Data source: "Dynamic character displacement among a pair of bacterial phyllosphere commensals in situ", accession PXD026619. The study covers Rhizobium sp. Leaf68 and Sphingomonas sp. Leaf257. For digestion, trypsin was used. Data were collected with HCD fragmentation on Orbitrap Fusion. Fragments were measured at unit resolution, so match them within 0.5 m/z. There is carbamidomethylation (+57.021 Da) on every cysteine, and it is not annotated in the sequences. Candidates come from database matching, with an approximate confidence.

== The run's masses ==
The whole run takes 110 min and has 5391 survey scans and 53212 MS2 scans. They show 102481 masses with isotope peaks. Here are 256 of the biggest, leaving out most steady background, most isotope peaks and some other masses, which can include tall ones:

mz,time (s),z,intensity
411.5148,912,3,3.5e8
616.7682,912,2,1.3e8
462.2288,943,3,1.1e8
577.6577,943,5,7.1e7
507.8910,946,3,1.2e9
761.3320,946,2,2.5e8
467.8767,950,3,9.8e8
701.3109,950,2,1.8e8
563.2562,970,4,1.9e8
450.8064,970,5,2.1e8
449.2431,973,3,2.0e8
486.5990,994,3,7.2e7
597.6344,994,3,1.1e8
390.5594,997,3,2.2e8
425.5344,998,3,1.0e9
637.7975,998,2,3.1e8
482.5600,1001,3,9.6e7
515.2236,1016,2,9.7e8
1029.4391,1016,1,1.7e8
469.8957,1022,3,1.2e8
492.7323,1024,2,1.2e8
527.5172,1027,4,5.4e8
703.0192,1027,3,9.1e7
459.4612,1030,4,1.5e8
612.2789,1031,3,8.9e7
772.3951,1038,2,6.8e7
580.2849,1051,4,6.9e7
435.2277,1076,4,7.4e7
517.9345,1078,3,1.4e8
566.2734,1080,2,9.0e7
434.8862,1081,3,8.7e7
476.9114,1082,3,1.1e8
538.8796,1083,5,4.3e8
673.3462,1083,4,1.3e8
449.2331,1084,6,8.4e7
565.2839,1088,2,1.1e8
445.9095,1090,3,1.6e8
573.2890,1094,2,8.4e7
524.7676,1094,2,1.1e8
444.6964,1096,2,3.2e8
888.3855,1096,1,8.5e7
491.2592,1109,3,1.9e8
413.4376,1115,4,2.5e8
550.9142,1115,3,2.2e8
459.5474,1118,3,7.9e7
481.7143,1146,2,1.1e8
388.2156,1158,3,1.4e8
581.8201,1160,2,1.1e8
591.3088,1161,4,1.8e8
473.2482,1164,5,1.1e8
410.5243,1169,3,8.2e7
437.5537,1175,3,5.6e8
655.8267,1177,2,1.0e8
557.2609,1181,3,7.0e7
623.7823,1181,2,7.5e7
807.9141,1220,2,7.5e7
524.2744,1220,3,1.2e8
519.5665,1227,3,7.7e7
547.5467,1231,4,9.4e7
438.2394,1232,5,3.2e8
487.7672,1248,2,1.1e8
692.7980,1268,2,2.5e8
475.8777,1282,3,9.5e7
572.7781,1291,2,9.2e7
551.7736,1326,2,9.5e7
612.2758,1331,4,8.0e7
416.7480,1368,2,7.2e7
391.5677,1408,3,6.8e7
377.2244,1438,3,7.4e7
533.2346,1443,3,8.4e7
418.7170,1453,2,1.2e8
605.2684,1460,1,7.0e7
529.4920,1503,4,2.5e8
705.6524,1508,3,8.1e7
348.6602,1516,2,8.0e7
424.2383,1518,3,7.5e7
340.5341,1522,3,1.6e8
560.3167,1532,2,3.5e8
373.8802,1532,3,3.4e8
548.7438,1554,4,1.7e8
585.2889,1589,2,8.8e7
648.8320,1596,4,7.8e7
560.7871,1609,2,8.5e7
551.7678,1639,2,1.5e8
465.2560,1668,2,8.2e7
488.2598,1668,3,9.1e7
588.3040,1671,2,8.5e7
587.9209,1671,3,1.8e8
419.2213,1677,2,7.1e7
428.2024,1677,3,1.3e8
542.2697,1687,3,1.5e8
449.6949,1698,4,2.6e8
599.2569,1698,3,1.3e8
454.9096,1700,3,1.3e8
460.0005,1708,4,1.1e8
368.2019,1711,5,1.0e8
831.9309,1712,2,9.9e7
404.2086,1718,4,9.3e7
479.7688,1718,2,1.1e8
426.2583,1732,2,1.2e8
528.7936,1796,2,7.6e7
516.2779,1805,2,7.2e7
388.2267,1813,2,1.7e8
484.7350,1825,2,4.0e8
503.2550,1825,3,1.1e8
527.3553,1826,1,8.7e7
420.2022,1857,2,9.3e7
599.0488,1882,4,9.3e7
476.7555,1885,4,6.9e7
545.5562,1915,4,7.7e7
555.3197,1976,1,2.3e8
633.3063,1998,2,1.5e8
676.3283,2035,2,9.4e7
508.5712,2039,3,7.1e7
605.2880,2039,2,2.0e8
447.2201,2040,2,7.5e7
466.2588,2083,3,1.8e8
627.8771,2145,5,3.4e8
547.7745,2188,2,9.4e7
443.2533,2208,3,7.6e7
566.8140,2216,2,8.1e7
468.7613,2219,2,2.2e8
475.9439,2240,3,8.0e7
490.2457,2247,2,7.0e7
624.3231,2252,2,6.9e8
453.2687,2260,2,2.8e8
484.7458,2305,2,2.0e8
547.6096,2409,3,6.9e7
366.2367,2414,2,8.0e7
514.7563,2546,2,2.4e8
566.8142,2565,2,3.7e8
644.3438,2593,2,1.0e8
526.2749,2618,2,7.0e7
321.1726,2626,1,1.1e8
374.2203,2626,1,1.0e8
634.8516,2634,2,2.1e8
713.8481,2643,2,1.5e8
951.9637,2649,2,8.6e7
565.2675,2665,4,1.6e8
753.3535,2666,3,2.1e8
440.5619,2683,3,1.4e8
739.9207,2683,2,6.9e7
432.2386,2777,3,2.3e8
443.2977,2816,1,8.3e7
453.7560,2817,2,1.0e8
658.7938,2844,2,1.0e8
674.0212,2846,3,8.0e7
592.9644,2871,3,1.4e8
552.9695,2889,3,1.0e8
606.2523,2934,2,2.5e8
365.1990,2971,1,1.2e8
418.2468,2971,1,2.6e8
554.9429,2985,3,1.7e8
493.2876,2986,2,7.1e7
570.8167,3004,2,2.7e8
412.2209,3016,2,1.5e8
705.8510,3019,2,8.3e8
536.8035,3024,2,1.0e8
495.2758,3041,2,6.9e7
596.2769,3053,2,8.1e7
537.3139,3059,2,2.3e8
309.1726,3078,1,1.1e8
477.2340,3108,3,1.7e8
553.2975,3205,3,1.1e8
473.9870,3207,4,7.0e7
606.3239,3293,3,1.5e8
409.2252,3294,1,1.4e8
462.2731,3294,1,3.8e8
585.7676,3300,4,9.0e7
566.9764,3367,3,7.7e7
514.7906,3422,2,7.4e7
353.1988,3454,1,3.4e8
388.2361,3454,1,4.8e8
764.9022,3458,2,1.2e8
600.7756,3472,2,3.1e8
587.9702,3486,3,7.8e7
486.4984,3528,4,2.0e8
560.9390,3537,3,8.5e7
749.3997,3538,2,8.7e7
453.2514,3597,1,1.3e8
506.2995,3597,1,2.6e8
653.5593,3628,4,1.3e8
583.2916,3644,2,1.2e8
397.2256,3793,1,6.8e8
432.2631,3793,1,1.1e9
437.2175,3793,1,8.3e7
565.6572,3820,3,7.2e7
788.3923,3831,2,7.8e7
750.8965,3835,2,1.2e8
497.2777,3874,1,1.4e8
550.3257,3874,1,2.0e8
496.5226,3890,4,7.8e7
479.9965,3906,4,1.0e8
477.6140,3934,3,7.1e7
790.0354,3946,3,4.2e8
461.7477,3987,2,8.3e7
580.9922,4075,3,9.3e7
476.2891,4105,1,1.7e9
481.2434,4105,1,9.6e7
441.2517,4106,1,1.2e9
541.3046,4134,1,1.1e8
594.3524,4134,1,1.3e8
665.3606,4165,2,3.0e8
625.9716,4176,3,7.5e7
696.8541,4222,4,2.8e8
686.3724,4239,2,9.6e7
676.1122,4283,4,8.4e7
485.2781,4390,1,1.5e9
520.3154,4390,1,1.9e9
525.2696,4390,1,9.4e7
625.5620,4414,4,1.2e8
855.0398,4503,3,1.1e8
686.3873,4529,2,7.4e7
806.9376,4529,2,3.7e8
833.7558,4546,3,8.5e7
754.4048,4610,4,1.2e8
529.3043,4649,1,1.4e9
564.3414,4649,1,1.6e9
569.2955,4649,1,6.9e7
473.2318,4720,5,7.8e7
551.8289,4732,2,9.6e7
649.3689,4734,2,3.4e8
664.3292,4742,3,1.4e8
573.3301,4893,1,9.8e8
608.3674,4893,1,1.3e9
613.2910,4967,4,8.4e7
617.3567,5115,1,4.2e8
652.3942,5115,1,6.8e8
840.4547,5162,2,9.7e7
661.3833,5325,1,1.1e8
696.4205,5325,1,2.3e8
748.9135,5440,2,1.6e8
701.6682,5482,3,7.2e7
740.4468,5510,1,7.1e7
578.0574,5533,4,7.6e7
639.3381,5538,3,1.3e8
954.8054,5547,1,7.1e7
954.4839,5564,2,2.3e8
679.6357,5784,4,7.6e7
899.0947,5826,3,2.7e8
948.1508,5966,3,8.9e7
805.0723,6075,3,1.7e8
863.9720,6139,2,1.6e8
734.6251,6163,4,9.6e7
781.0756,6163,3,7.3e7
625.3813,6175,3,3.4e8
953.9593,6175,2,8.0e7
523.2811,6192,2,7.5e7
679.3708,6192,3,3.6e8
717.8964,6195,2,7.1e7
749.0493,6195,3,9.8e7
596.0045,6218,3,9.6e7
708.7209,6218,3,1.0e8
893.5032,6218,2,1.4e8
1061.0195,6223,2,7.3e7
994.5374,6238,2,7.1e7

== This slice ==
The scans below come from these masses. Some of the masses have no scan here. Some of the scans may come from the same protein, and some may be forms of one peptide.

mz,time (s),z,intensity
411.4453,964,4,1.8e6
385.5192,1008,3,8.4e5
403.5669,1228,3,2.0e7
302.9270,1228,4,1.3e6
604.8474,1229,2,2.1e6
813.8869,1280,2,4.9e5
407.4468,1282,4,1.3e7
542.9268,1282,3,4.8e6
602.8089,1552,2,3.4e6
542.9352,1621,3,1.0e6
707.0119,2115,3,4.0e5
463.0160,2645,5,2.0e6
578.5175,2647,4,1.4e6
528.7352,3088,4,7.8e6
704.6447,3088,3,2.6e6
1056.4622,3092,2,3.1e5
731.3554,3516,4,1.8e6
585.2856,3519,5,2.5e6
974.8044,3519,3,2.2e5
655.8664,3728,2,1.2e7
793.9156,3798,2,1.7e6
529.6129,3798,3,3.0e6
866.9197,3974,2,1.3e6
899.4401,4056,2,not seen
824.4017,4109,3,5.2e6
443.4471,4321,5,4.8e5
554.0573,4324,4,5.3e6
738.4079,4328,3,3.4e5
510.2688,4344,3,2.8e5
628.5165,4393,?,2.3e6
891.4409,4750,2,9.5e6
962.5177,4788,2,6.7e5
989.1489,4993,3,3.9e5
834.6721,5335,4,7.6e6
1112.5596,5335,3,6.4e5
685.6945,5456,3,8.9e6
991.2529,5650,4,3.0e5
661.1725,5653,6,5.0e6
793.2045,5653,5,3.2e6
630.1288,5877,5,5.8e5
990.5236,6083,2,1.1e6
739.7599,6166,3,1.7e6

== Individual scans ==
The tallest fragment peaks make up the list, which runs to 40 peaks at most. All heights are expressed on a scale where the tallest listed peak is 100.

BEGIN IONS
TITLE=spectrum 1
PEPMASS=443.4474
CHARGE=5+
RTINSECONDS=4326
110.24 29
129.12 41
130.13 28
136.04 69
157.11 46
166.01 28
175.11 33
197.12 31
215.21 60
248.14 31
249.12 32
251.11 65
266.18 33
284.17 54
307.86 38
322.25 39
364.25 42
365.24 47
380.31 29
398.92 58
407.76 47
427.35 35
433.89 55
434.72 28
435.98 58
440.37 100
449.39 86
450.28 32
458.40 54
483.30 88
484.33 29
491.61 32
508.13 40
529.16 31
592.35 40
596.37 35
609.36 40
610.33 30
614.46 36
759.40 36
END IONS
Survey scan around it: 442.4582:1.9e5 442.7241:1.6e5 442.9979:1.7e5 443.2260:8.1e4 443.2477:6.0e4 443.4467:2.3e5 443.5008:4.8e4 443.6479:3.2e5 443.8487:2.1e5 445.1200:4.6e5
Suggested sequence: IHILHVTTPAELEYIAQHK [99%]
Protein: Dihydroorotase (N4G62_03350, A0ABU5LMX7, Sphingomonas sanguinis)
Identified fragments:
imm. H 110.24
y1-H2O 129.12
imm. Y 136.04
b2 251.11
y2-H2O 266.18
y2 284.17
b5^2 307.86
b3 364.25
y6^2 380.31
b7^2 407.76
y11^3 433.89
b8^2 458.40
y4 483.30
y4 isotope 484.33
y5 596.37
b5 614.46
y6 759.40

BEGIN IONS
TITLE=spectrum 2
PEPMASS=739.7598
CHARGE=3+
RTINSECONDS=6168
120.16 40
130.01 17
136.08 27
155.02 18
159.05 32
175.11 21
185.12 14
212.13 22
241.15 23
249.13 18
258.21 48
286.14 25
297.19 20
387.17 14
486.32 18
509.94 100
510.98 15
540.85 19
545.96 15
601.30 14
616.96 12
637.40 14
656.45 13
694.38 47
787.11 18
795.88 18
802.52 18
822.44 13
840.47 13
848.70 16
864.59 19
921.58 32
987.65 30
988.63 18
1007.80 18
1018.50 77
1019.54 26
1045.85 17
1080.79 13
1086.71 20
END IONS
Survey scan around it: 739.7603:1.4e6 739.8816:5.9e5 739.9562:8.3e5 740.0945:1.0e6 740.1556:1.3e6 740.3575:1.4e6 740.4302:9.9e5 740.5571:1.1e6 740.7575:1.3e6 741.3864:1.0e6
Suggested sequence: KLLTVTPSFVLPGGLGEIYGR [99%]
Protein: TonB-dependent receptor (SB4_03690, A0A147J1N5, Sphingomonas sanguinis)
Identified fragments:
imm. F 120.16
imm. Y 136.08
y1 175.11
y10^2 509.94
y5 637.40
b6 656.45
y6 694.38
b8 840.47
y8 864.59
y9 921.58
b9 987.65
y10 1018.50
y10 isotope 1019.54
b10 1086.71

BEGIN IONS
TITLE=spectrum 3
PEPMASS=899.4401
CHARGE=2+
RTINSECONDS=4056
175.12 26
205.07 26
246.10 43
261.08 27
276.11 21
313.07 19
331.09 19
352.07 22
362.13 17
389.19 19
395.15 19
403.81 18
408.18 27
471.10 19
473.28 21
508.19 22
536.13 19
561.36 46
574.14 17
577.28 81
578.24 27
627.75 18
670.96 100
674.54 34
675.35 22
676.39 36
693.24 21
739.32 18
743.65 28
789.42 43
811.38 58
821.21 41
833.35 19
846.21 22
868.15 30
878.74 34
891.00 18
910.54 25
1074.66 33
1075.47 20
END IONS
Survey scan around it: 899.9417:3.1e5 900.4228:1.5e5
Suggested sequence: IFM(ox)GASTGDLLVSEDAR [99%]
Protein: Dihydroorotase (N4G62_03350, A0ABU5LMX7, Sphingomonas sanguinis)
Identified fragments:
y1 175.12
y2 246.10
b2 261.08
b3 408.18
y4-NH3 473.28
a5 508.19
b5 536.13
y5 577.28
y5 isotope 578.24
y6 676.39
y7 789.42
y10 1074.66
y10 isotope 1075.47

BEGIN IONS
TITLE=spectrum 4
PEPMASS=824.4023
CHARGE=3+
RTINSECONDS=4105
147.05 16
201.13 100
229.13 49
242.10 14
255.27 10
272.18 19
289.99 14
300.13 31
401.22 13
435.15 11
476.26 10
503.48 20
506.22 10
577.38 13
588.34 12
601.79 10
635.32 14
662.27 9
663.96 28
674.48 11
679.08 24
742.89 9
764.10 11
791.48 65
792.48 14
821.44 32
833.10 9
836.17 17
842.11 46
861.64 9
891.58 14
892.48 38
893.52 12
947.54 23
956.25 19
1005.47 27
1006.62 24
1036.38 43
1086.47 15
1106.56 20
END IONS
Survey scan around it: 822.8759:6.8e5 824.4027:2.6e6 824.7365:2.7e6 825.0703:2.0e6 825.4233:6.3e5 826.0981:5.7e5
Suggested sequence: DIATCEVTPQHLTLAGEEAYPR [99%]
Protein: Dihydroorotase (N4G62_03350, A0ABU5LMX7, Sphingomonas sanguinis)
Identified fragments:
a2 201.13
b2 229.13
y2 272.18
b3 300.13
b4 401.22
y3 435.15
y9^2 503.48
y4 506.22
y5 635.32
a6 662.27
b12-H2O^2 674.48
y12^2 679.08
y13^2 742.89
y14^2 791.48
y7 821.44
y15-H2O^2 833.10
y15^2 842.11
y16^2 891.58
y8 892.48
y8 isotope 893.52
y17^2 956.25
y9 1005.47
y18^2 1036.38
y19^2 1086.47
y10 1106.56

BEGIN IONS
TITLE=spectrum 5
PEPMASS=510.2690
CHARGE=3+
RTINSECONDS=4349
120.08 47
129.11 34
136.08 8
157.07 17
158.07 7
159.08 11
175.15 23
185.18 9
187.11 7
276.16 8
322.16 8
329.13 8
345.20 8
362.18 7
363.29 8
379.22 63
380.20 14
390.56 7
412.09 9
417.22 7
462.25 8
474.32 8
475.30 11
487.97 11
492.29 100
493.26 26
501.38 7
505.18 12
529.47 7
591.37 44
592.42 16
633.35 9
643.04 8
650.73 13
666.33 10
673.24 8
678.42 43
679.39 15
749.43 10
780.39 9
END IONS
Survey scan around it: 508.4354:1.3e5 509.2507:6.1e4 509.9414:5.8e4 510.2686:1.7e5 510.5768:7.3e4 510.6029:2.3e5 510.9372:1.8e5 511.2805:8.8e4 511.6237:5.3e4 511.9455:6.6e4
Suggested sequence: FKAN(deam)GFNASVIGFR [95%]
Protein: TonB-dependent receptor (SB4_03690, A0A147J1N5, Sphingomonas sanguinis)
Identified fragments:
imm. F 120.08
y1-H2O 157.07
y1 175.15
b2 276.16
y2 322.16
b3-H2O 329.13
y3-NH3 362.18
y3 379.22
y3 isotope 380.20
b7^2 390.56
b8-H2O^2 417.22
b4 462.25
y4-H2O 474.32
y4-NH3 475.30
y4 492.29
y4 isotope 493.26
b5-H2O 501.38
y5 591.37
y5 isotope 592.42
b6 666.33
y6 678.42
y6 isotope 679.39
y7 749.43
b7 780.39

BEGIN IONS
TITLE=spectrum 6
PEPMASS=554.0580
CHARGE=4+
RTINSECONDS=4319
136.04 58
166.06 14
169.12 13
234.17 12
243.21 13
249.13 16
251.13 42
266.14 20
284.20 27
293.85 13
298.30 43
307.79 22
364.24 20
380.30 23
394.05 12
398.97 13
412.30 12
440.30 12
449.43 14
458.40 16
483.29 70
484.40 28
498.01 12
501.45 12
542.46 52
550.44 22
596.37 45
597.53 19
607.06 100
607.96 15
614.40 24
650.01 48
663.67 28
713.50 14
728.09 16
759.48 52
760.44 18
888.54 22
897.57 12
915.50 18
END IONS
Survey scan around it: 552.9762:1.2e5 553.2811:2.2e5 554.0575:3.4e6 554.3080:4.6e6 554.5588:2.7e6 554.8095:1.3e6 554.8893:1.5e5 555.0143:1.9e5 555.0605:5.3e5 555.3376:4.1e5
The same neutral mass as scan 1, at another charge and at about the same time. The peaks in common include that scan's b5, b5^2, b8^2, y2, y4, y5, y6 and y6^2.
Suggested sequence: IHILHVTTPAELEYIAQHK [99%]
Protein: Dihydroorotase (N4G62_03350, A0ABU5LMX7, Sphingomonas sanguinis)
Identified fragments:
imm. Y 136.04
b2 251.13
y2-H2O 266.14
y2 284.20
b5^2 307.79
b3 364.24
y6^2 380.30
y3 412.30
b8^2 458.40
y4 483.29
y4 isotope 484.40
b9-H2O^2 498.01
y8^2 501.45
b10^2 542.46
y5 596.37
y5 isotope 597.53
b11^2 607.06
b5 614.40
y11^2 650.01
b12^2 663.67
b6 713.50
b13^2 728.09
y6 759.48
y6 isotope 760.44
y7 888.54
b8-H2O 897.57
b8 915.50

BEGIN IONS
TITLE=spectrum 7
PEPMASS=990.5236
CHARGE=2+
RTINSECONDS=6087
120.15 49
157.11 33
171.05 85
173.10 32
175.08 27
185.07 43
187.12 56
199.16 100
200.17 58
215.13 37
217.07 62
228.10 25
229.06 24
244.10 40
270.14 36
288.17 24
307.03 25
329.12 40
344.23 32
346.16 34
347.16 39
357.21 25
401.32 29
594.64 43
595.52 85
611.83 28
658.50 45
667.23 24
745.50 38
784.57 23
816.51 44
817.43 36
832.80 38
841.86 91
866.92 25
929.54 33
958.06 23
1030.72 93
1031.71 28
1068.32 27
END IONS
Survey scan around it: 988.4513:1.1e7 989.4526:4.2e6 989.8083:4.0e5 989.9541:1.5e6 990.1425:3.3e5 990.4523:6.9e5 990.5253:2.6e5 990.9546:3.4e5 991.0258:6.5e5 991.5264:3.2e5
Suggested sequence: TLFNSSSNVTLASAADLLR [99%]
Protein: TonB-dependent receptor (SB4_03690, A0A147J1N5, Sphingomonas sanguinis)
Identified fragments:
imm. F 120.15
y1-H2O 157.11
y1 175.08
a2 187.12
b2 215.13
y2 288.17
b3-H2O 344.23
y3 401.32
y6 658.50
y7 745.50
y8 816.51
y9 929.54
y10 1030.72
y10 isotope 1031.71

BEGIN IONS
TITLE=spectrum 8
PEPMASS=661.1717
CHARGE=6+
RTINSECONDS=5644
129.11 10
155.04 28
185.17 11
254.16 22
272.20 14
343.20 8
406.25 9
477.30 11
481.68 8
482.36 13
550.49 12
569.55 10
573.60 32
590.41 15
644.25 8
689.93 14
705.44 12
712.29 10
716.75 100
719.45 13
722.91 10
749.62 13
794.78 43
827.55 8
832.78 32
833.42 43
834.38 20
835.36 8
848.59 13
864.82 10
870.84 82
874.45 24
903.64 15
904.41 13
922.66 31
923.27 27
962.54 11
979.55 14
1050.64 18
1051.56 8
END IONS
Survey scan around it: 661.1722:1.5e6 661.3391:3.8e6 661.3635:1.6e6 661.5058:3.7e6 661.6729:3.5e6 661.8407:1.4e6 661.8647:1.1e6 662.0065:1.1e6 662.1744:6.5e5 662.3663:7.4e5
Suggested sequence: VIDCTGLDILPGVIDSQVHFREPGLMHKEDLASGSR [90%]
Protein: Dihydroorotase (N4G62_03350, A0ABU5LMX7, Sphingomonas sanguinis)
Identified fragments:
a2 185.17
y4 406.25
y5 477.30
y10^2 550.49
y6 590.41
y18^3 689.93
y7 705.44
y19^3 722.91
y14^2 749.62
y21^3 794.78
y22^3 832.78
y23^3 870.84
b8 874.45
y24^3 903.64
y25^3 922.66
y9 962.54

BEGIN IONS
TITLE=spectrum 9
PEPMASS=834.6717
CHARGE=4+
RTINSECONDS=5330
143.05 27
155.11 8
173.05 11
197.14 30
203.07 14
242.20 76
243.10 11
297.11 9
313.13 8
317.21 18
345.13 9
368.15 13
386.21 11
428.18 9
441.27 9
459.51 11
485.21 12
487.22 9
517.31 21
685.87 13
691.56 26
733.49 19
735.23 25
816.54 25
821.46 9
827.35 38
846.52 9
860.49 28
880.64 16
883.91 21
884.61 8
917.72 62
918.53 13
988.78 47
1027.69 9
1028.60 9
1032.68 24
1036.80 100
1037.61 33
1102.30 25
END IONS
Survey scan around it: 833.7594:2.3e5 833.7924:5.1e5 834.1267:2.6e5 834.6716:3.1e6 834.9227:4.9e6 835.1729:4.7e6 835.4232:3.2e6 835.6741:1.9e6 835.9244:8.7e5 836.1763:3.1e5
Suggested sequence: AAVMGGVTAVFEMPNTKPNTDSAEAITDKLTR [90%]
Protein: Dihydroorotase (N4G62_03350, A0ABU5LMX7, Sphingomonas sanguinis)
Identified fragments:
b2 143.05
b3 242.20
y8^2 459.51
b6 487.22
y4 517.31
y19^3 691.56
y6 733.49
y20^3 735.23
y15^2 816.54
y22^3 827.35
y7 846.52
y23^3 860.49
y16^2 880.64
y24^3 883.91
y8 917.72
y8 isotope 918.53
y19-H2O^2 1027.69
y19^2 1036.80
y20^2 1102.30

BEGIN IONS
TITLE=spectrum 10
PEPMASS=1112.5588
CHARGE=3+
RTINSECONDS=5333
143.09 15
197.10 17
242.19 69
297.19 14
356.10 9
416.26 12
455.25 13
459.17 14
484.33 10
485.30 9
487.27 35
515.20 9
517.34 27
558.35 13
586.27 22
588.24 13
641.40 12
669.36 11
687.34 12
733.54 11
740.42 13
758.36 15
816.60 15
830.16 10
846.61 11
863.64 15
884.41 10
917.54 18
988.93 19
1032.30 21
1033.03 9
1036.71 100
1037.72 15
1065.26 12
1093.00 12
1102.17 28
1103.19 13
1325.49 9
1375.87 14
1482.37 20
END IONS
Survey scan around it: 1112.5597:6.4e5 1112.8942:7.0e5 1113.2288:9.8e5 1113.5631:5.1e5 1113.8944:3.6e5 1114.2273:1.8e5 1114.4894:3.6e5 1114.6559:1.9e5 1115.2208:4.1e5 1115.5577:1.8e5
The same neutral mass as scan 9, in a different charge state and at about the same time. Recurring here: that scan's b6, y4, y6, y7, y8, y15^2, y19^2 and y20^2.
Suggested sequence: AAVMGGVTAVFEMPNTKPNTDSAEAITDKLTR [90%]
Protein: Dihydroorotase (N4G62_03350, A0ABU5LMX7, Sphingomonas sanguinis)
Identified fragments:
b2 143.09
b3 242.19
a6 or y8^2 459.17
b6 487.27
y4 517.34
a7 558.35
b7 586.27
b8-H2O 669.36
b8 687.34
y6 733.54
b9-H2O 740.42
b9 758.36
y15^2 816.60
y7 846.61
y8 917.54
y29^3 1032.30
y19^2 1036.71
y30^3 1065.26
y20-H2O^2 1093.00
y20^2 1102.17
y24^2 1325.49
y25^2 1375.87
y28^2 1482.37

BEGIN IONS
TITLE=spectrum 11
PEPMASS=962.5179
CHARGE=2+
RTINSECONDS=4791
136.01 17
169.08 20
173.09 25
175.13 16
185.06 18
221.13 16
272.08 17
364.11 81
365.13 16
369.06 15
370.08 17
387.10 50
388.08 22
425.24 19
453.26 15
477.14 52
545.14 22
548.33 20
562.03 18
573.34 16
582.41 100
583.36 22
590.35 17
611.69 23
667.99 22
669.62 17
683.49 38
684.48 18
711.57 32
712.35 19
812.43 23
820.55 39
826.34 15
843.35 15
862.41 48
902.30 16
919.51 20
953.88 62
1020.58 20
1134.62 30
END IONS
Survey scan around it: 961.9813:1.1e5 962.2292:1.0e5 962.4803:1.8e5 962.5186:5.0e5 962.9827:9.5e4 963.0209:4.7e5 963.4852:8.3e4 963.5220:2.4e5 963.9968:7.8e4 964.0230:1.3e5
Suggested sequence: TFDLLLSGGTVHTPGGPVR [99%]
Protein: Dihydroorotase (N4G62_03350, A0ABU5LMX7, Sphingomonas sanguinis)
Identified fragments:
y1 175.13
a2 221.13
b3 364.11
b3 isotope 365.13
b4 477.14
y6 582.41
y6 isotope 583.36
b5 590.35
y13^2 611.69
y14^2 667.99
y7 683.49
y7 isotope 684.48
y8 820.55
y9 919.51
precursor-H2O^2 953.88
y10 1020.58
y12 1134.62

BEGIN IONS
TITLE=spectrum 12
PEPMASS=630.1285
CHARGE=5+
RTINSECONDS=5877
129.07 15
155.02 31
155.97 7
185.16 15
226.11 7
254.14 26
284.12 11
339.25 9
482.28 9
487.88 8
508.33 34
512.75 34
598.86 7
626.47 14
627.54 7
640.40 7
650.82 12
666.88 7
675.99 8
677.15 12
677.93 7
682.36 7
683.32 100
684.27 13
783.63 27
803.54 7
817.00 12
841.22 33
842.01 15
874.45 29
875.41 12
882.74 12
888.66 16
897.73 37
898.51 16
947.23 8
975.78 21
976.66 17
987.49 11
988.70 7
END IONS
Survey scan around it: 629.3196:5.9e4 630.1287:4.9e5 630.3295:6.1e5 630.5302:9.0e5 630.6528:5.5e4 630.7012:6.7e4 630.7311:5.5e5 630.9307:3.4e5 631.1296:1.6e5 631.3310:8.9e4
Against scan 8, the neutral mass is about 815.38 Da lighter. Recurring here: that scan's b8. Shifted by that mass, divided by the ion's charge: that scan's y23^3 to 598.86 (y15^3 here), y25^3 to 650.82 (y17^3 here).
Suggested sequence: VIDCTGLDILPGVIDSQVHFREPGLMHK [90%]
Protein: Dihydroorotase (N4G62_03350, A0ABU5LMX7, Sphingomonas sanguinis)
Identified fragments:
y1-H2O 129.07
a2 185.16
y2 284.12
y15^3 598.86
y17^3 650.82
y11^2 675.99
y6 682.36
y18^3 683.32
y13^2 783.63
y14^2 841.22
b8 874.45
b8 isotope 875.41
y15-H2O^2 888.66
y15^2 897.73
y16^2 947.23
y17^2 975.78
b9 987.49

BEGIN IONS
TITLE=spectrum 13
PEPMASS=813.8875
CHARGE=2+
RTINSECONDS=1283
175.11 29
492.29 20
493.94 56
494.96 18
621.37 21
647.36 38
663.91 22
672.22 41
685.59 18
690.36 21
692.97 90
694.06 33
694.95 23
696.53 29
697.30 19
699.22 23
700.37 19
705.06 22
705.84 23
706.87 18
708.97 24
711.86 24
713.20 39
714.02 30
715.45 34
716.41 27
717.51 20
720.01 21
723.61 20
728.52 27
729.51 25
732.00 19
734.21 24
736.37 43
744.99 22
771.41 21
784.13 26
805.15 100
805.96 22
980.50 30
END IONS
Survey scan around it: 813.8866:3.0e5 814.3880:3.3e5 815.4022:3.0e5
Suggested sequence: VAIHAEDEDRMNAR [99%]
Protein: Dihydroorotase (N4G62_03350, A0ABU5LMX7, Sphingomonas sanguinis)
Identified fragments:
y1 175.11
b5 492.29
b6 621.37
y5 647.36
y11^2 672.22
b7 736.37
precursor-H2O^2 805.15
b9 980.50

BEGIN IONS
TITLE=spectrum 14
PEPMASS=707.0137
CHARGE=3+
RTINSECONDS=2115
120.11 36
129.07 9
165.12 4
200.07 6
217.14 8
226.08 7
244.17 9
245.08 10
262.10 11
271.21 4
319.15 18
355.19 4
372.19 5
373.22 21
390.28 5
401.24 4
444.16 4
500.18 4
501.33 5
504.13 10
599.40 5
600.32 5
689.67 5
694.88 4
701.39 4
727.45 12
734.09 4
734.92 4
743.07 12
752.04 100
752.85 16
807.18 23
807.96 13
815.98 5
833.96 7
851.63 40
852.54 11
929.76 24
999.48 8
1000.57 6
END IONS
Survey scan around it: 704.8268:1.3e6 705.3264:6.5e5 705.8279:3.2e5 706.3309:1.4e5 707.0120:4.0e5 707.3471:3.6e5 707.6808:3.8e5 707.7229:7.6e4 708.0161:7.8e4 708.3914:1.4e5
Suggested sequence: FNGVAQPQYDGNTPERTPK [99%]
Protein: TonB-dependent receptor (SB4_03690, A0A147J1N5, Sphingomonas sanguinis)
Identified fragments:
imm. F 120.11
y1-H2O 129.07
y2-H2O 226.08
y2 244.17
b2-NH3 245.08
b2 262.10
b3 319.15
a4 390.28
b4-NH3 401.24
y9^2 500.18
y4 501.33
b6-NH3 600.32
y6 727.45
y13-H2O^2 743.07
y13^2 752.04
y14-H2O^2 807.18
y14^2 815.98
y15^2 851.63
y17^2 or b17-H2O^2 929.76
y9 999.48
y9 isotope 1000.57

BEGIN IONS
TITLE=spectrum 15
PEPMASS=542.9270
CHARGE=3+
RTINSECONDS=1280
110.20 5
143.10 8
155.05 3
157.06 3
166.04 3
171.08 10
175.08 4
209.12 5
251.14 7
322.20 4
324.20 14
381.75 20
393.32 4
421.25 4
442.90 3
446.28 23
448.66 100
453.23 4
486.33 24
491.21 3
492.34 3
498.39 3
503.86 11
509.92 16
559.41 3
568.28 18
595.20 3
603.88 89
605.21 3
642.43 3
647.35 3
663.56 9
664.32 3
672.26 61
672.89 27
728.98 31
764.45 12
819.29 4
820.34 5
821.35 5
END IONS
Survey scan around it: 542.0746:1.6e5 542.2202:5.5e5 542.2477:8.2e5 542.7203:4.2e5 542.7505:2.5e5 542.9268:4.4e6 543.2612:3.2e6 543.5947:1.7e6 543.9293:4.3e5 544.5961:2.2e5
Same neutral mass as scan 13, at another charge and at about the same time. Recurring here: scan 13's b5, y1, y5 and y11^2.
Suggested sequence: VAIHAEDEDRMNAR [99%]
Protein: Dihydroorotase (N4G62_03350, A0ABU5LMX7, Sphingomonas sanguinis)
Identified fragments:
imm. H 110.20
a2 143.10
y1-H2O 157.06
b2 171.08
y1 175.08
y5^2 324.20
y6^2 381.75
b4 421.25
y7^2 446.28
y11^3 448.66
y12^3 486.33
y4 491.21
b5 492.34
y8^2 503.86
y13^3 509.92
y9^2 568.28
y10^2 603.88
y5 647.35
y11-H2O^2 or y11-NH3^2 663.56
y11^2 672.26
y12^2 728.98
y13^2 764.45

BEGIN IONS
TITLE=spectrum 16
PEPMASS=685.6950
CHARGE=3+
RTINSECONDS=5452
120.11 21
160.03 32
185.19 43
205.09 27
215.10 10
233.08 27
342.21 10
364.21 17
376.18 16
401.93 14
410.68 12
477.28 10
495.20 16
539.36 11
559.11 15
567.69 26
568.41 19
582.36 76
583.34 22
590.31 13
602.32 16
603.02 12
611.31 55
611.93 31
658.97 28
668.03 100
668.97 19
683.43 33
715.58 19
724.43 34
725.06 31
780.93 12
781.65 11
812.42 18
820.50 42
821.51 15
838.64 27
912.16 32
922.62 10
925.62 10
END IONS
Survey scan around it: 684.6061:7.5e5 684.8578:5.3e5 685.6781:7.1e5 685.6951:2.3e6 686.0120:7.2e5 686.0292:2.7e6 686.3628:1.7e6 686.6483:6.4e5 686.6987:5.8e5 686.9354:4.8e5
Compared with scan 11, this peptide measures about 131.04 Da heavier. The peaks in common include that scan's y6, y7, y8, y13^2 and y14^2. Shifted by that mass: scan 11's b3 to 495.20 (b4 here).
Suggested sequence: MTFDLLLSGGTVHTPGGPVR [99%]
Protein: Dihydroorotase (N4G62_03350, A0ABU5LMX7, Sphingomonas sanguinis)
Identified fragments:
imm. F 120.11
a2 205.09
b2-H2O 215.10
b2 233.08
y7^2 342.21
y8^2 410.68
b4-H2O or y15-H2O^3 477.28
b4 495.20
y11^2 539.36
y12^2 567.69
y6 582.36
y6 isotope 583.34
b5-H2O 590.31
y13-H2O^2 or y18-H2O^3 602.32
y13^2 611.31
y14-H2O^2 658.97
y14^2 668.03
y7 683.43
y15-H2O^2 715.58
y15^2 724.43
y16^2 780.93
y8 820.50
y8 isotope 821.51
y17^2 838.64
y18^2 912.16

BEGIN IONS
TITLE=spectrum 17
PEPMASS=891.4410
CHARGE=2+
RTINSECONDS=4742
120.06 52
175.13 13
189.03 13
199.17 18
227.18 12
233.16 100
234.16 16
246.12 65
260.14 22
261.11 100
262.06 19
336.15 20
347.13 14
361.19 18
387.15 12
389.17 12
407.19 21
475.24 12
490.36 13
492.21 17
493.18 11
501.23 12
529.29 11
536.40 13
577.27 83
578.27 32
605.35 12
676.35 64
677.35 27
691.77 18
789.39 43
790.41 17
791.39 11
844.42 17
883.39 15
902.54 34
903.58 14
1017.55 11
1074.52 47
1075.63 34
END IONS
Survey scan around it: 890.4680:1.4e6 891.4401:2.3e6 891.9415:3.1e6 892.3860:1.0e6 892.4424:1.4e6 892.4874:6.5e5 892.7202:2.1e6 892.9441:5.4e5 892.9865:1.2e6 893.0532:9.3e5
Compared with scan 3, the neutral mass is about 16.00 Da lighter. The peaks in common include that scan's b2, y1, y2, y5, y6, y7 and y10.
Suggested sequence: IFMGASTGDLLVSEDAR [99%]
Protein: Dihydroorotase (N4G62_03350, A0ABU5LMX7, Sphingomonas sanguinis)
Identified fragments:
imm. F 120.06
y1 175.13
a2 233.16
y2 246.12
b2 261.11
y3 361.19
y4 490.36
a5 492.21
y5 577.27
y5 isotope 578.27
y6 676.35
y6 isotope 677.35
y7 789.39
y7 isotope 790.41
precursor-NH3^2 883.39
y8 902.54
y8 isotope 903.58
y9 1017.55
y10 1074.52
y10 isotope 1075.63

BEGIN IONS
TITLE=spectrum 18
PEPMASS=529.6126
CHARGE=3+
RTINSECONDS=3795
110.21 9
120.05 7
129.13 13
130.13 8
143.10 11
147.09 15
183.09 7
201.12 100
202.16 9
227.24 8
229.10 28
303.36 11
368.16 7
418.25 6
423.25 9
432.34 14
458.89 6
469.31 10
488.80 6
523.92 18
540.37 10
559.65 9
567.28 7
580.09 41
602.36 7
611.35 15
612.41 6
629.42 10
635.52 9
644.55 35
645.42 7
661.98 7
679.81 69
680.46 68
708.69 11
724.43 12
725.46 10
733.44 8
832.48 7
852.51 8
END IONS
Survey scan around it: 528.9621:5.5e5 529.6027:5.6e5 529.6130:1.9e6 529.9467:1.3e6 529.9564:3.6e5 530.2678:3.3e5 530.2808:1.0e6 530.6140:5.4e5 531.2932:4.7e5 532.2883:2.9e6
Suggested sequence: DLAELERMPGTAGVK [99%]
Protein: Dihydroorotase (N4G62_03350, A0ABU5LMX7, Sphingomonas sanguinis)
Identified fragments:
y1-H2O 129.13
y1 147.09
a2 201.12
b2 229.10
y3 303.36
y9^2 458.89
y11^2 580.09
y7-H2O 611.35
y7-H2O isotope 612.41
y7 629.42
y12-H2O^2 635.52
y12^2 644.55
y13^2 679.81

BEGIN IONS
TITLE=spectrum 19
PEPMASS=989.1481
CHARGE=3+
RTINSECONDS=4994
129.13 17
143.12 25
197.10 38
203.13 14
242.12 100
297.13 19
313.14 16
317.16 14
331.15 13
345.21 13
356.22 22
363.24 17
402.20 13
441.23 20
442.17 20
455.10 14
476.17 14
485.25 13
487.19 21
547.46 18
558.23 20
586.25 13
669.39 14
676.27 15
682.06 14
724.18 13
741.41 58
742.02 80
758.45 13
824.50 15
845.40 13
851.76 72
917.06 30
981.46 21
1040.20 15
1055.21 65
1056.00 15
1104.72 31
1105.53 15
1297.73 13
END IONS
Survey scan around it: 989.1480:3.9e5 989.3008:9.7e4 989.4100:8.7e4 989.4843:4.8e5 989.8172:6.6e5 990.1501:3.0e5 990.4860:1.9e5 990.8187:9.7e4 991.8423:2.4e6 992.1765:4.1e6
Against scan 10, the neutral mass is about 370.23 Da lighter. Recurring here: scan 10's b2, b3, b6, b7 and b9. Shifted by that mass, divided by the ion's charge: scan 10's y6 to 363.24 (y3 here), y7 to 476.17 (y4 here), y8 to 547.46 (y5 here), y19^2 to 851.76 (y16^2 here), y20^2 to 917.06 (y17^2 here).
Suggested sequence: AAVMGGVTAVFEMPNTKPNTDSAEAITDK [90%]
Protein: Dihydroorotase (N4G62_03350, A0ABU5LMX7, Sphingomonas sanguinis)
Identified fragments:
y1-H2O 129.13
b2 143.12
b3 242.12
y3-H2O or a4 345.21
b4-NH3 356.22
y3 363.24
a5 402.20
y4 476.17
b6 487.19
y5 547.46
b7 586.25
b8-H2O 669.39
y6 676.27
b9 758.45
y16^2 851.76
y17^2 917.06
y18^2 981.46
y19^2 1055.21
y20^2 1104.72

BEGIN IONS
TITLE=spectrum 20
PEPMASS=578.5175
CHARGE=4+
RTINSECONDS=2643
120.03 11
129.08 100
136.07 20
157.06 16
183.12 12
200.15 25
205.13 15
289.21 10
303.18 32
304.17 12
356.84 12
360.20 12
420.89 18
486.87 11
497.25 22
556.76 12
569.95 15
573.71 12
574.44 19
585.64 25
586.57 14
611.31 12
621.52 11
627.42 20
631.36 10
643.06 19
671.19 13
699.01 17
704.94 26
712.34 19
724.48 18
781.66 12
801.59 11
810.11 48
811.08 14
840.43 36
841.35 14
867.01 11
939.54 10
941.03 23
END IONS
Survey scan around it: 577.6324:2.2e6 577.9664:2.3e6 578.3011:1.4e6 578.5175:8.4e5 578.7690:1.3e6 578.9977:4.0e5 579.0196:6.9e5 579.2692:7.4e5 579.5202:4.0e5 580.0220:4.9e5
Suggested sequence: AKTMFCDHAFYVGATNHNAR [99%]
Protein: a variant or close relative of Dihydroorotase (N4G62_03350, A0ABU5LMX7, Sphingomonas sanguinis)
Identified fragments:
imm. F 120.03
imm. Y 136.07
y1-H2O 157.06
b2-NH3 183.12
b2 200.15
y6^2 356.84
y3 360.20
y8^2 420.89
y13^3 486.87
y4 497.25
y5 611.31
y16^3 627.42
y17^3 671.19
y18^3 704.94
y6 712.34
y8 840.43
y8 isotope 841.35
y15^2 867.01
y9 939.54

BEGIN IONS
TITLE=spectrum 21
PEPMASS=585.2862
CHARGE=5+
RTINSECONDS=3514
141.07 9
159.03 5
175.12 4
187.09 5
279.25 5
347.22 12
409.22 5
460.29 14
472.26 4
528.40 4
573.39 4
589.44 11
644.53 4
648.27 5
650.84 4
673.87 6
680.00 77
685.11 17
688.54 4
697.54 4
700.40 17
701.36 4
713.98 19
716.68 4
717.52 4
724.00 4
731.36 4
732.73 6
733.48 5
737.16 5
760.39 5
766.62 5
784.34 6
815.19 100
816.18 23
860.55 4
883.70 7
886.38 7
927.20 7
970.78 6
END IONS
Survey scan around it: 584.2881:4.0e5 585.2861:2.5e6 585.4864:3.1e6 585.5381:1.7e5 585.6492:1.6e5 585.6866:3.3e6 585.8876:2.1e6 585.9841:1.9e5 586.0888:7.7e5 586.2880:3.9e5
Suggested sequence: ADERIEGDPSSHPVWRDDESALLATR [99%]
Protein: Dihydroorotase (N4G62_03350, A0ABU5LMX7, Sphingomonas sanguinis)
Identified fragments:
y1 175.12
b2 187.09
y3 347.22
y4 460.29
b4 472.26
y5 573.39
y15^3 589.44
y6 644.53
y18^3 680.00
y13^2 766.62
y14^2 815.19
y8 860.55
y15^2 883.70
b8 886.38
y16^2 927.20

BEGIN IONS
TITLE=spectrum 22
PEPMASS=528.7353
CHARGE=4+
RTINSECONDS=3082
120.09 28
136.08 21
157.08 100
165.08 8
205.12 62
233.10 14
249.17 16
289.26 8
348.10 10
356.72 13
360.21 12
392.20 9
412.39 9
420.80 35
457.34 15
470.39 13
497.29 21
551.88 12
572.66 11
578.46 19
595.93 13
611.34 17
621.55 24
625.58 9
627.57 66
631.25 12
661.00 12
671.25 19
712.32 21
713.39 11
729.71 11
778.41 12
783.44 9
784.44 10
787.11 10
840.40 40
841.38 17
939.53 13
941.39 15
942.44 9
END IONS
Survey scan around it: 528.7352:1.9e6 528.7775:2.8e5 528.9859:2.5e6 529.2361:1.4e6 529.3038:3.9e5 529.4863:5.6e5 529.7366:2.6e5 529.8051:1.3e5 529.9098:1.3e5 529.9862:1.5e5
Relative to scan 20, this peptide measures about 199.13 Da lighter. The peaks in common include scan 20's y5, y6, y6^2, y8, y8^2, y9, y16^3 and y17^3.
Suggested sequence: TMFCDHAFYVGATNHNAR [99%]
Protein: Dihydroorotase (N4G62_03350, A0ABU5LMX7, Sphingomonas sanguinis)
Identified fragments:
imm. F 120.09
imm. Y 136.08
y1-H2O 157.08
a2 205.12
b2 233.10
y4^2 249.17
y6^2 356.72
y3 360.21
y7^2 392.20
y8^2 420.80
y9^2 470.39
y4 497.29
y10^2 551.88
b9-H2O^2 or y15^3 578.46
y5 611.34
y11^2 625.58
y16^3 627.57
y12^2 661.00
y17^3 671.25
y6 712.32
y6 isotope 713.39
y13^2 729.71
y7 783.44
y14^2 787.11
y8 840.40
y8 isotope 841.38
y9 939.53

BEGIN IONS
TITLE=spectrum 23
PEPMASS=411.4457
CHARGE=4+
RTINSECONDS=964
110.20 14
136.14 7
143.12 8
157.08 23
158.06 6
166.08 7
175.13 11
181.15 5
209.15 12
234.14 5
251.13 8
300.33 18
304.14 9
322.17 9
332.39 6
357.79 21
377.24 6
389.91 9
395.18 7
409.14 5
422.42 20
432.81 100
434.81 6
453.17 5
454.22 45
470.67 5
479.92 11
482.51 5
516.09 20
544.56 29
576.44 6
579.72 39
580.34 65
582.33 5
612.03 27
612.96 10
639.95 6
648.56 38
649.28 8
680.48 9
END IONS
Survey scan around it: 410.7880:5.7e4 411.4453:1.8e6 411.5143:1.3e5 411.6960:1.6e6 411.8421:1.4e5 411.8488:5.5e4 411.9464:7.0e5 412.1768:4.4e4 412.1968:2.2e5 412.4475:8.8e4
Relative to scan 15, this peptide measures about 15.99 Da heavier. The peaks in common include that scan's y1. Shifted by that mass, divided by the ion's charge: that scan's y5^2 to 332.39, y6^2 to 389.91, y7^2 to 454.22, y9^2 to 576.44, y10^2 to 612.03.
Suggested sequence: VAIHAEDEDRM(ox)NAR [99%]
Protein: Dihydroorotase (N4G62_03350, A0ABU5LMX7, Sphingomonas sanguinis)
Identified fragments:
imm. H 110.20
a2 143.12
y1-H2O 157.08
y1 175.13
y5^2 332.39
y6^2 389.91
y7^2 454.22
y9^2 576.44
y10^2 612.03
y11^2 680.48

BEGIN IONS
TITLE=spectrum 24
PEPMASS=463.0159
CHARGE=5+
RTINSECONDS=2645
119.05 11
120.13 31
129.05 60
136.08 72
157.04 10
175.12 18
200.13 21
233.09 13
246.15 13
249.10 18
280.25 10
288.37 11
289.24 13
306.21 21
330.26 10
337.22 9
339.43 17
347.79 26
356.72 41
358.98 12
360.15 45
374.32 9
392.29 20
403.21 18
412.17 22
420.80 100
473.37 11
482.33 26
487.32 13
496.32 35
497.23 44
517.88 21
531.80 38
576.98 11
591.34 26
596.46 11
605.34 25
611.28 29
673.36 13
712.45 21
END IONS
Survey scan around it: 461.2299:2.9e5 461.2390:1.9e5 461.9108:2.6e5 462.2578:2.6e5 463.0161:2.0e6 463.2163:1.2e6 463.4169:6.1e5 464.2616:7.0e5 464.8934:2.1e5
Same neutral mass as scan 20, in a different charge state and at about the same time. Shared peaks include that scan's b2, y3, y4, y5, y6, y6^2 and y8^2.
Suggested sequence: AKTMFCDHAFYVGATNHNAR [99%]
Protein: a variant or close relative of Dihydroorotase (N4G62_03350, A0ABU5LMX7, Sphingomonas sanguinis)
Identified fragments:
imm. F 120.13
imm. Y 136.08
y1 175.12
b2 200.13
y2 246.15
y4^2 249.10
y5^2 306.21
y6^2 356.72
y3 360.15
y7^2 392.29
y8^2 420.80
b8^2 496.32
y4 497.23
b9^2 531.80
b10-H2O^2 596.46
b10^2 605.34
y5 611.28
y6 712.45

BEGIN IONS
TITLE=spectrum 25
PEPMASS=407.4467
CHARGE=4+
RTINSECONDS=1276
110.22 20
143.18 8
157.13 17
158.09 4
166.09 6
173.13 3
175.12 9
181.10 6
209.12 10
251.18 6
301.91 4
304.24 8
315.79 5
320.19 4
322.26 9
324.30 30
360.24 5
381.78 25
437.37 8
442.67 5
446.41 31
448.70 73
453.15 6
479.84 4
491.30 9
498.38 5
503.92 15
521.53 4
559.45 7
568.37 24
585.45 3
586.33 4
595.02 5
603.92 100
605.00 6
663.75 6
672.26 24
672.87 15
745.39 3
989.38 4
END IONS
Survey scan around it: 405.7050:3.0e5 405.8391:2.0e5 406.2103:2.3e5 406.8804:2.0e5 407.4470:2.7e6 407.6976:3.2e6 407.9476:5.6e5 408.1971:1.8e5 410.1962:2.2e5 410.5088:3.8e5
The same neutral mass as scan 15, at another charge and at about the same time. The peaks in common include that scan's y5^2, y6^2, y7^2, y8^2, y9^2, y10^2, y11^2 and y11^3.
Suggested sequence: VAIHAEDEDRMNAR [99%]
Protein: Dihydroorotase (N4G62_03350, A0ABU5LMX7, Sphingomonas sanguinis)
Identified fragments:
imm. H 110.22
a2 143.18
y1-H2O 157.13
y1 175.12
y5^2 324.30
y3 360.24
y6^2 381.78
y7-H2O^2 437.37
y7^2 446.41
y11^3 448.70
y4 491.30
y8^2 503.92
y9^2 568.37
y10^2 603.92
y11^2 672.26
y6-NH3 745.39
y8-NH3 989.38

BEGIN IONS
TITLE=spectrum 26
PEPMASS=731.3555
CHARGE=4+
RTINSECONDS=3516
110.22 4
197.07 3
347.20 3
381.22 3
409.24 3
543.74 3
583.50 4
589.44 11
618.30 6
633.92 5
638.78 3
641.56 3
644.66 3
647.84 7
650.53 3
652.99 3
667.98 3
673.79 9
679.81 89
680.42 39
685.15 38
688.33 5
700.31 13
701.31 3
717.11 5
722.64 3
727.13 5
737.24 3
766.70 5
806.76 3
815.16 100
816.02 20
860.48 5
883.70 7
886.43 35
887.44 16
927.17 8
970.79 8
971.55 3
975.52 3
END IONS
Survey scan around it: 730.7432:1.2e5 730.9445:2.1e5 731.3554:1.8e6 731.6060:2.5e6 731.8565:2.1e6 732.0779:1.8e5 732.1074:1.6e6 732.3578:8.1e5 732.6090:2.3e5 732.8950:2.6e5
The same neutral mass as scan 21, in a different charge state and at about the same time. Recurring here: scan 21's y3, y8, y13^2, y14^2, y15^2, y15^3, y16^2 and y18^3.
Suggested sequence: ADERIEGDPSSHPVWRDDESALLATR [90%]
Protein: Dihydroorotase (N4G62_03350, A0ABU5LMX7, Sphingomonas sanguinis)
Identified fragments:
imm. H 110.22
y3 347.20
y15^3 589.44
y18-H2O^3 673.79
y18^3 679.81
y12^2 717.11
y13^2 766.70
y14^2 815.16
y8 860.48
y15^2 883.70
b8 886.43
b8 isotope 887.44
y16^2 927.17
y17^2 970.79
y9 975.52

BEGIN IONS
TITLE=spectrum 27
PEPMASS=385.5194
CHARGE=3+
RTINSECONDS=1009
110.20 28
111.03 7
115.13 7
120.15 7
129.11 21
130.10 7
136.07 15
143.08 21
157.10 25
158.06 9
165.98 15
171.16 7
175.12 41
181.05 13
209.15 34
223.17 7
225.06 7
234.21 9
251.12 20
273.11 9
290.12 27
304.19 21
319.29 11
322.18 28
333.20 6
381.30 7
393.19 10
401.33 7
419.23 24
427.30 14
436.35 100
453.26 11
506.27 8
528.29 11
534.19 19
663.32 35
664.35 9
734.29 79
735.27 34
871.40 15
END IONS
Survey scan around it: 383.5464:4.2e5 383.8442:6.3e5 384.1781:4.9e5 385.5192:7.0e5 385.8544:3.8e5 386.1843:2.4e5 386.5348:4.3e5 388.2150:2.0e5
Relative to scan 15, the neutral mass is about 472.22 Da lighter. The peaks in common include scan 15's b2 and y1. Moved by the same mass, divided by the ion's charge: scan 15's y11^2 to 436.35 (y7^2 here), y13^2 to 528.29 (y9^2 here).
Suggested sequence: VAIHAEDEDR [99%]
Protein: Dihydroorotase (N4G62_03350, A0ABU5LMX7, Sphingomonas sanguinis)
Identified fragments:
imm. H 110.20
a2 143.08
y1-H2O 157.10
b2 171.16
y1 175.12
y2-NH3 273.11
y2 290.12
y3 419.23
y7-H2O^2 427.30
y7^2 436.35
y9^2 528.29
y4 534.19
y5 663.32
y5 isotope 664.35
y6 734.29
y6 isotope 735.27
y7 871.40

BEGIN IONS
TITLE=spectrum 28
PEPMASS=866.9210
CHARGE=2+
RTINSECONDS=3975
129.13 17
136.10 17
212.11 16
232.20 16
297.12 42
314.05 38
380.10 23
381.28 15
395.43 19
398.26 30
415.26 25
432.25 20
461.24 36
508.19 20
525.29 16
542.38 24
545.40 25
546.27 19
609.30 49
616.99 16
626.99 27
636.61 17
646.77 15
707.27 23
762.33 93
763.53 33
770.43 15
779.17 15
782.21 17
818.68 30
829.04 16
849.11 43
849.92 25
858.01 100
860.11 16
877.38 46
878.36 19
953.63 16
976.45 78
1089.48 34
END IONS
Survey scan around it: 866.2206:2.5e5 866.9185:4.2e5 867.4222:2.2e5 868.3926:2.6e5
Suggested sequence: QGQTQTIVDGYFYGR [99%]
Protein: TonB-dependent receptor (SB4_03690, A0A147J1N5, Sphingomonas sanguinis)
Identified fragments:
imm. Y 136.10
y2 232.20
b3-NH3 297.12
b3 314.05
y3 395.43
b4-NH3 398.26
b4 415.26
b5-H2O or y4-NH3 525.29
y4 542.38
y9^2 545.40
y6 762.33
precursor-H2O^2 858.01
y7 877.38
y7 isotope 878.36
y8 976.45
y9 1089.48

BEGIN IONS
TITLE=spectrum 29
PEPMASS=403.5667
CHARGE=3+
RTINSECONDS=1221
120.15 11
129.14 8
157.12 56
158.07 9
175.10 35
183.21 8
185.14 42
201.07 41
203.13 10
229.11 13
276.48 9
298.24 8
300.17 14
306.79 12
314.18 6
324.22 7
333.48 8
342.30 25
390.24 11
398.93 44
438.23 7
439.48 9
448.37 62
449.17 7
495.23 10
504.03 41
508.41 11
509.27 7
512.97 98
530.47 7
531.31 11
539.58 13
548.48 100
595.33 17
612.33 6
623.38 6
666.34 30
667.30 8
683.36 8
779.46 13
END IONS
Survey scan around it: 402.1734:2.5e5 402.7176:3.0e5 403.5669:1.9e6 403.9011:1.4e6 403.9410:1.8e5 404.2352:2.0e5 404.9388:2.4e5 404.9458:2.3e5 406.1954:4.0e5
Suggested sequence: LAEVLASGHRR [99%]
Protein: Dihydroorotase (N4G62_03350, A0ABU5LMX7, Sphingomonas sanguinis)
Identified fragments:
a2 or y1-H2O 157.12
y1 175.10
b2 185.14
y5^2 306.79
b3 314.18
y6^2 or y9^3 342.30
y7^2 398.93
y8-H2O^2 or b9^2 439.48
y8^2 448.37
y9^2 512.97
y10^2 548.48
y5-NH3 595.33
y5 612.33
y6 683.36
y7-NH3 779.46

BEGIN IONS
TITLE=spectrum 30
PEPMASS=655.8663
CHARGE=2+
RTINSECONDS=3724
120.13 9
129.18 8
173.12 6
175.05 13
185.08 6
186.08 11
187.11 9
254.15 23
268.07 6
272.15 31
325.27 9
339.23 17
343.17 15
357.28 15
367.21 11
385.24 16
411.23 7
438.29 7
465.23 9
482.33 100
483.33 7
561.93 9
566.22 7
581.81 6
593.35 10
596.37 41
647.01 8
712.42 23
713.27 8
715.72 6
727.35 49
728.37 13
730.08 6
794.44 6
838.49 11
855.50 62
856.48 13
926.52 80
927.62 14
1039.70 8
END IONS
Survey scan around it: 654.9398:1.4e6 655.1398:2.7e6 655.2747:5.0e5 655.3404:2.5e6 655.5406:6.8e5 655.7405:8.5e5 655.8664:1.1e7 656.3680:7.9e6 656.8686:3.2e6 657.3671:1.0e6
Suggested sequence: LGTLAQMNPPIR [99%]
Protein: Dihydroorotase (N4G62_03350, A0ABU5LMX7, Sphingomonas sanguinis)
Identified fragments:
y1 175.05
b3-H2O 254.15
b3 272.15
a4 357.28
b4-H2O or y3-H2O 367.21
y3 or b4 385.24
b5-H2O 438.29
y4-NH3 465.23
y4 482.33
y4 isotope 483.33
y10-H2O^2 561.93
b6-H2O 566.22
y5 596.37
precursor-H2O^2 647.01
y6 727.35
y6 isotope 728.37
y7-NH3 838.49
y7 855.50
y7 isotope 856.48
y8 926.52
y8 isotope 927.62
y9 1039.70

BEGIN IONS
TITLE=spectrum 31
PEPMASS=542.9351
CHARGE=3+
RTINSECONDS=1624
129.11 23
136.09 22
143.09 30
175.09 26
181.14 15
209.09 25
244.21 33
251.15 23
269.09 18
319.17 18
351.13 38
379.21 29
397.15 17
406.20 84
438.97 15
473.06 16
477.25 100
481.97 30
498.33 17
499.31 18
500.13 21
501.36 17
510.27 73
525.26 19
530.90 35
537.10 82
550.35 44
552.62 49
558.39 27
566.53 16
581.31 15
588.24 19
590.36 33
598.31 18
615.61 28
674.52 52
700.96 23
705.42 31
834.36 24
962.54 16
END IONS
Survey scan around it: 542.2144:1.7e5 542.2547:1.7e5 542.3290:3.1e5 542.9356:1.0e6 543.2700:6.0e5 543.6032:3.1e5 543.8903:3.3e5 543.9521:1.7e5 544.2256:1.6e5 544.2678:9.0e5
Against scan 8, the neutral mass is about 2335.20 Da lighter. The peaks in common include scan 8's y4, y5, y6, y7, y9 and y10^2.
Suggested sequence: EPGLMHKEDLASGSR [99%]
Protein: Dihydroorotase (N4G62_03350, A0ABU5LMX7, Sphingomonas sanguinis)
Identified fragments:
y1 175.09
b2-H2O 209.09
y3 319.17
b4-H2O 379.21
b4 or b7^2 397.15
y4 406.20
y5 477.25
y9^2 481.97
b5-H2O or b9-H2O^2 510.27
precursor-H2O^3 537.10
y10^2 550.35
y6 590.36
y11^2 615.61
b13-H2O^2 674.52
y13^2 700.96
y7 705.42
y8 834.36
y9 962.54

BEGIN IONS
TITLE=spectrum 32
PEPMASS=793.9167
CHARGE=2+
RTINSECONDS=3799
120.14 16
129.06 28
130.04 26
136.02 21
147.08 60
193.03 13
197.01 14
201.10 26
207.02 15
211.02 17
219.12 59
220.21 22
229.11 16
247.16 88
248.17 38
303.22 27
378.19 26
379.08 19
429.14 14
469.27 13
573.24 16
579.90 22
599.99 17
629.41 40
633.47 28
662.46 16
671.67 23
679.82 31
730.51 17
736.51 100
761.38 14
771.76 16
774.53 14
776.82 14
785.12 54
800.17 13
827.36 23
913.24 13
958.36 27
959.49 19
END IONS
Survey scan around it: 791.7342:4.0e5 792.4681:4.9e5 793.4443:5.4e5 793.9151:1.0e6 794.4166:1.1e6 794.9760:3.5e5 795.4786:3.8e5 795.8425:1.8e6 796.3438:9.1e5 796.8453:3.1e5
Same neutral mass as scan 18, at another charge and at about the same time. The peaks in common include scan 18's b2, y1, y3, y7, y11^2 and y13^2.
Suggested sequence: DLAELERMPGTAGVK [99%]
Protein: Dihydroorotase (N4G62_03350, A0ABU5LMX7, Sphingomonas sanguinis)
Identified fragments:
y1-H2O 129.06
y1 147.08
a2 201.10
b2-H2O 211.02
b2 229.11
y3 303.22
b4 429.14
y11^2 579.90
y7 629.41
y13^2 679.82
y14^2 736.51
precursor-H2O^2 785.12
b7 827.36
b8 958.36
b8 isotope 959.49

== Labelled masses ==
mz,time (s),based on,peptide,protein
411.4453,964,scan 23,VAIHAEDEDRM(ox)NAR,Dihydroorotase (A0ABU5LMX7)
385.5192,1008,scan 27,VAIHAEDEDR,Dihydroorotase (A0ABU5LMX7)
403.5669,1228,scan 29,LAEVLASGHRR,Dihydroorotase (A0ABU5LMX7)
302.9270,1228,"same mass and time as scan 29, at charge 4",LAEVLASGHRR,Dihydroorotase (A0ABU5LMX7)
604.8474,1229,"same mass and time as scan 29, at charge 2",LAEVLASGHRR,Dihydroorotase (A0ABU5LMX7)
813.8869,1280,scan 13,VAIHAEDEDRMNAR,Dihydroorotase (A0ABU5LMX7)
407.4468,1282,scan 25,VAIHAEDEDRMNAR,Dihydroorotase (A0ABU5LMX7)
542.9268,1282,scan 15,VAIHAEDEDRMNAR,Dihydroorotase (A0ABU5LMX7)
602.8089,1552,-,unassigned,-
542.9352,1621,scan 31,EPGLMHKEDLASGSR,Dihydroorotase (A0ABU5LMX7)
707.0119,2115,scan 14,FNGVAQPQYDGNTPERTPK,TonB-dependent receptor (A0A147J1N5)
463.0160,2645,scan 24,AKTMFCDHAFYVGATNHNAR,a variant or close relative of Dihydroorotase (A0ABU5LMX7)
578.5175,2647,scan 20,AKTMFCDHAFYVGATNHNAR,a variant or close relative of Dihydroorotase (A0ABU5LMX7)
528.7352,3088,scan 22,TMFCDHAFYVGATNHNAR,Dihydroorotase (A0ABU5LMX7)
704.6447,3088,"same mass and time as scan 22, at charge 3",TMFCDHAFYVGATNHNAR,Dihydroorotase (A0ABU5LMX7)
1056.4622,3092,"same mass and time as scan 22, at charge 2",TMFCDHAFYVGATNHNAR,Dihydroorotase (A0ABU5LMX7)
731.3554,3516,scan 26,ADERIEGDPSSHPVWRDDESALLATR,Dihydroorotase (A0ABU5LMX7)
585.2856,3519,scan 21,ADERIEGDPSSHPVWRDDESALLATR,Dihydroorotase (A0ABU5LMX7)
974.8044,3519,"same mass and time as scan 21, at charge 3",ADERIEGDPSSHPVWRDDESALLATR,Dihydroorotase (A0ABU5LMX7)
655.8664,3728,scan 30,LGTLAQMNPPIR,Dihydroorotase (A0ABU5LMX7)
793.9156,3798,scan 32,DLAELERMPGTAGVK,Dihydroorotase (A0ABU5LMX7)
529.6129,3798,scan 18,DLAELERMPGTAGVK,Dihydroorotase (A0ABU5LMX7)
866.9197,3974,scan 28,QGQTQTIVDGYFYGR,TonB-dependent receptor (A0A147J1N5)
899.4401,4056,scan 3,IFM(ox)GASTGDLLVSEDAR,Dihydroorotase (A0ABU5LMX7)
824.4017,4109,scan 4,DIATCEVTPQHLTLAGEEAYPR,Dihydroorotase (A0ABU5LMX7)
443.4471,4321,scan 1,IHILHVTTPAELEYIAQHK,Dihydroorotase (A0ABU5LMX7)
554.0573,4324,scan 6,IHILHVTTPAELEYIAQHK,Dihydroorotase (A0ABU5LMX7)
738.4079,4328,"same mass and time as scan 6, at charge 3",IHILHVTTPAELEYIAQHK,Dihydroorotase (A0ABU5LMX7)
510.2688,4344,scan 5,FKAN(deam)GFNASVIGFR,TonB-dependent receptor (A0A147J1N5)
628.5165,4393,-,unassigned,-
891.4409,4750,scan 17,IFMGASTGDLLVSEDAR,Dihydroorotase (A0ABU5LMX7)
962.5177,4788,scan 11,TFDLLLSGGTVHTPGGPVR,Dihydroorotase (A0ABU5LMX7)
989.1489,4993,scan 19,AAVMGGVTAVFEMPNTKPNTDSAEAITDK,Dihydroorotase (A0ABU5LMX7)
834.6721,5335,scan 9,AAVMGGVTAVFEMPNTKPNTDSAEAITDKLTR,Dihydroorotase (A0ABU5LMX7)
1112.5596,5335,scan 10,AAVMGGVTAVFEMPNTKPNTDSAEAITDKLTR,Dihydroorotase (A0ABU5LMX7)
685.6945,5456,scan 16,MTFDLLLSGGTVHTPGGPVR,Dihydroorotase (A0ABU5LMX7)
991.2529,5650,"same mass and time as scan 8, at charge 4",VIDCTGLDILPGVIDSQVHFREPGLMHKEDLASGSR,Dihydroorotase (A0ABU5LMX7)
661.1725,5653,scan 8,VIDCTGLDILPGVIDSQVHFREPGLMHKEDLASGSR,Dihydroorotase (A0ABU5LMX7)
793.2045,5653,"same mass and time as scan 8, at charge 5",VIDCTGLDILPGVIDSQVHFREPGLMHKEDLASGSR,Dihydroorotase (A0ABU5LMX7)
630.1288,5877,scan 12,VIDCTGLDILPGVIDSQVHFREPGLMHK,Dihydroorotase (A0ABU5LMX7)
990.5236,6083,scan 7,TLFNSSSNVTLASAADLLR,TonB-dependent receptor (A0A147J1N5)
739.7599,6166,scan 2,KLLTVTPSFVLPGGLGEIYGR,TonB-dependent receptor (A0A147J1N5)

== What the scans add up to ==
- Scans 1, 3, 4, 6, 8, 9, 10, 11, 12, 13, 15, 16, 17, 18, 19, 20, 21, 22, 23, 24, 25, 26, 27, 29, 30, 31 and 32: 18 peptides of Dihydroorotase (N4G62_03350, A0ABU5LMX7, Sphingomonas sanguinis) or of its close relatives.
- Scans 2, 5, 7, 14 and 28: 5 peptides of TonB-dependent receptor (SB4_03690, A0A147J1N5, Sphingomonas sanguinis). These scans cover residues 163-181, 761-774, 835-874 and 931-945 of its 960 residues.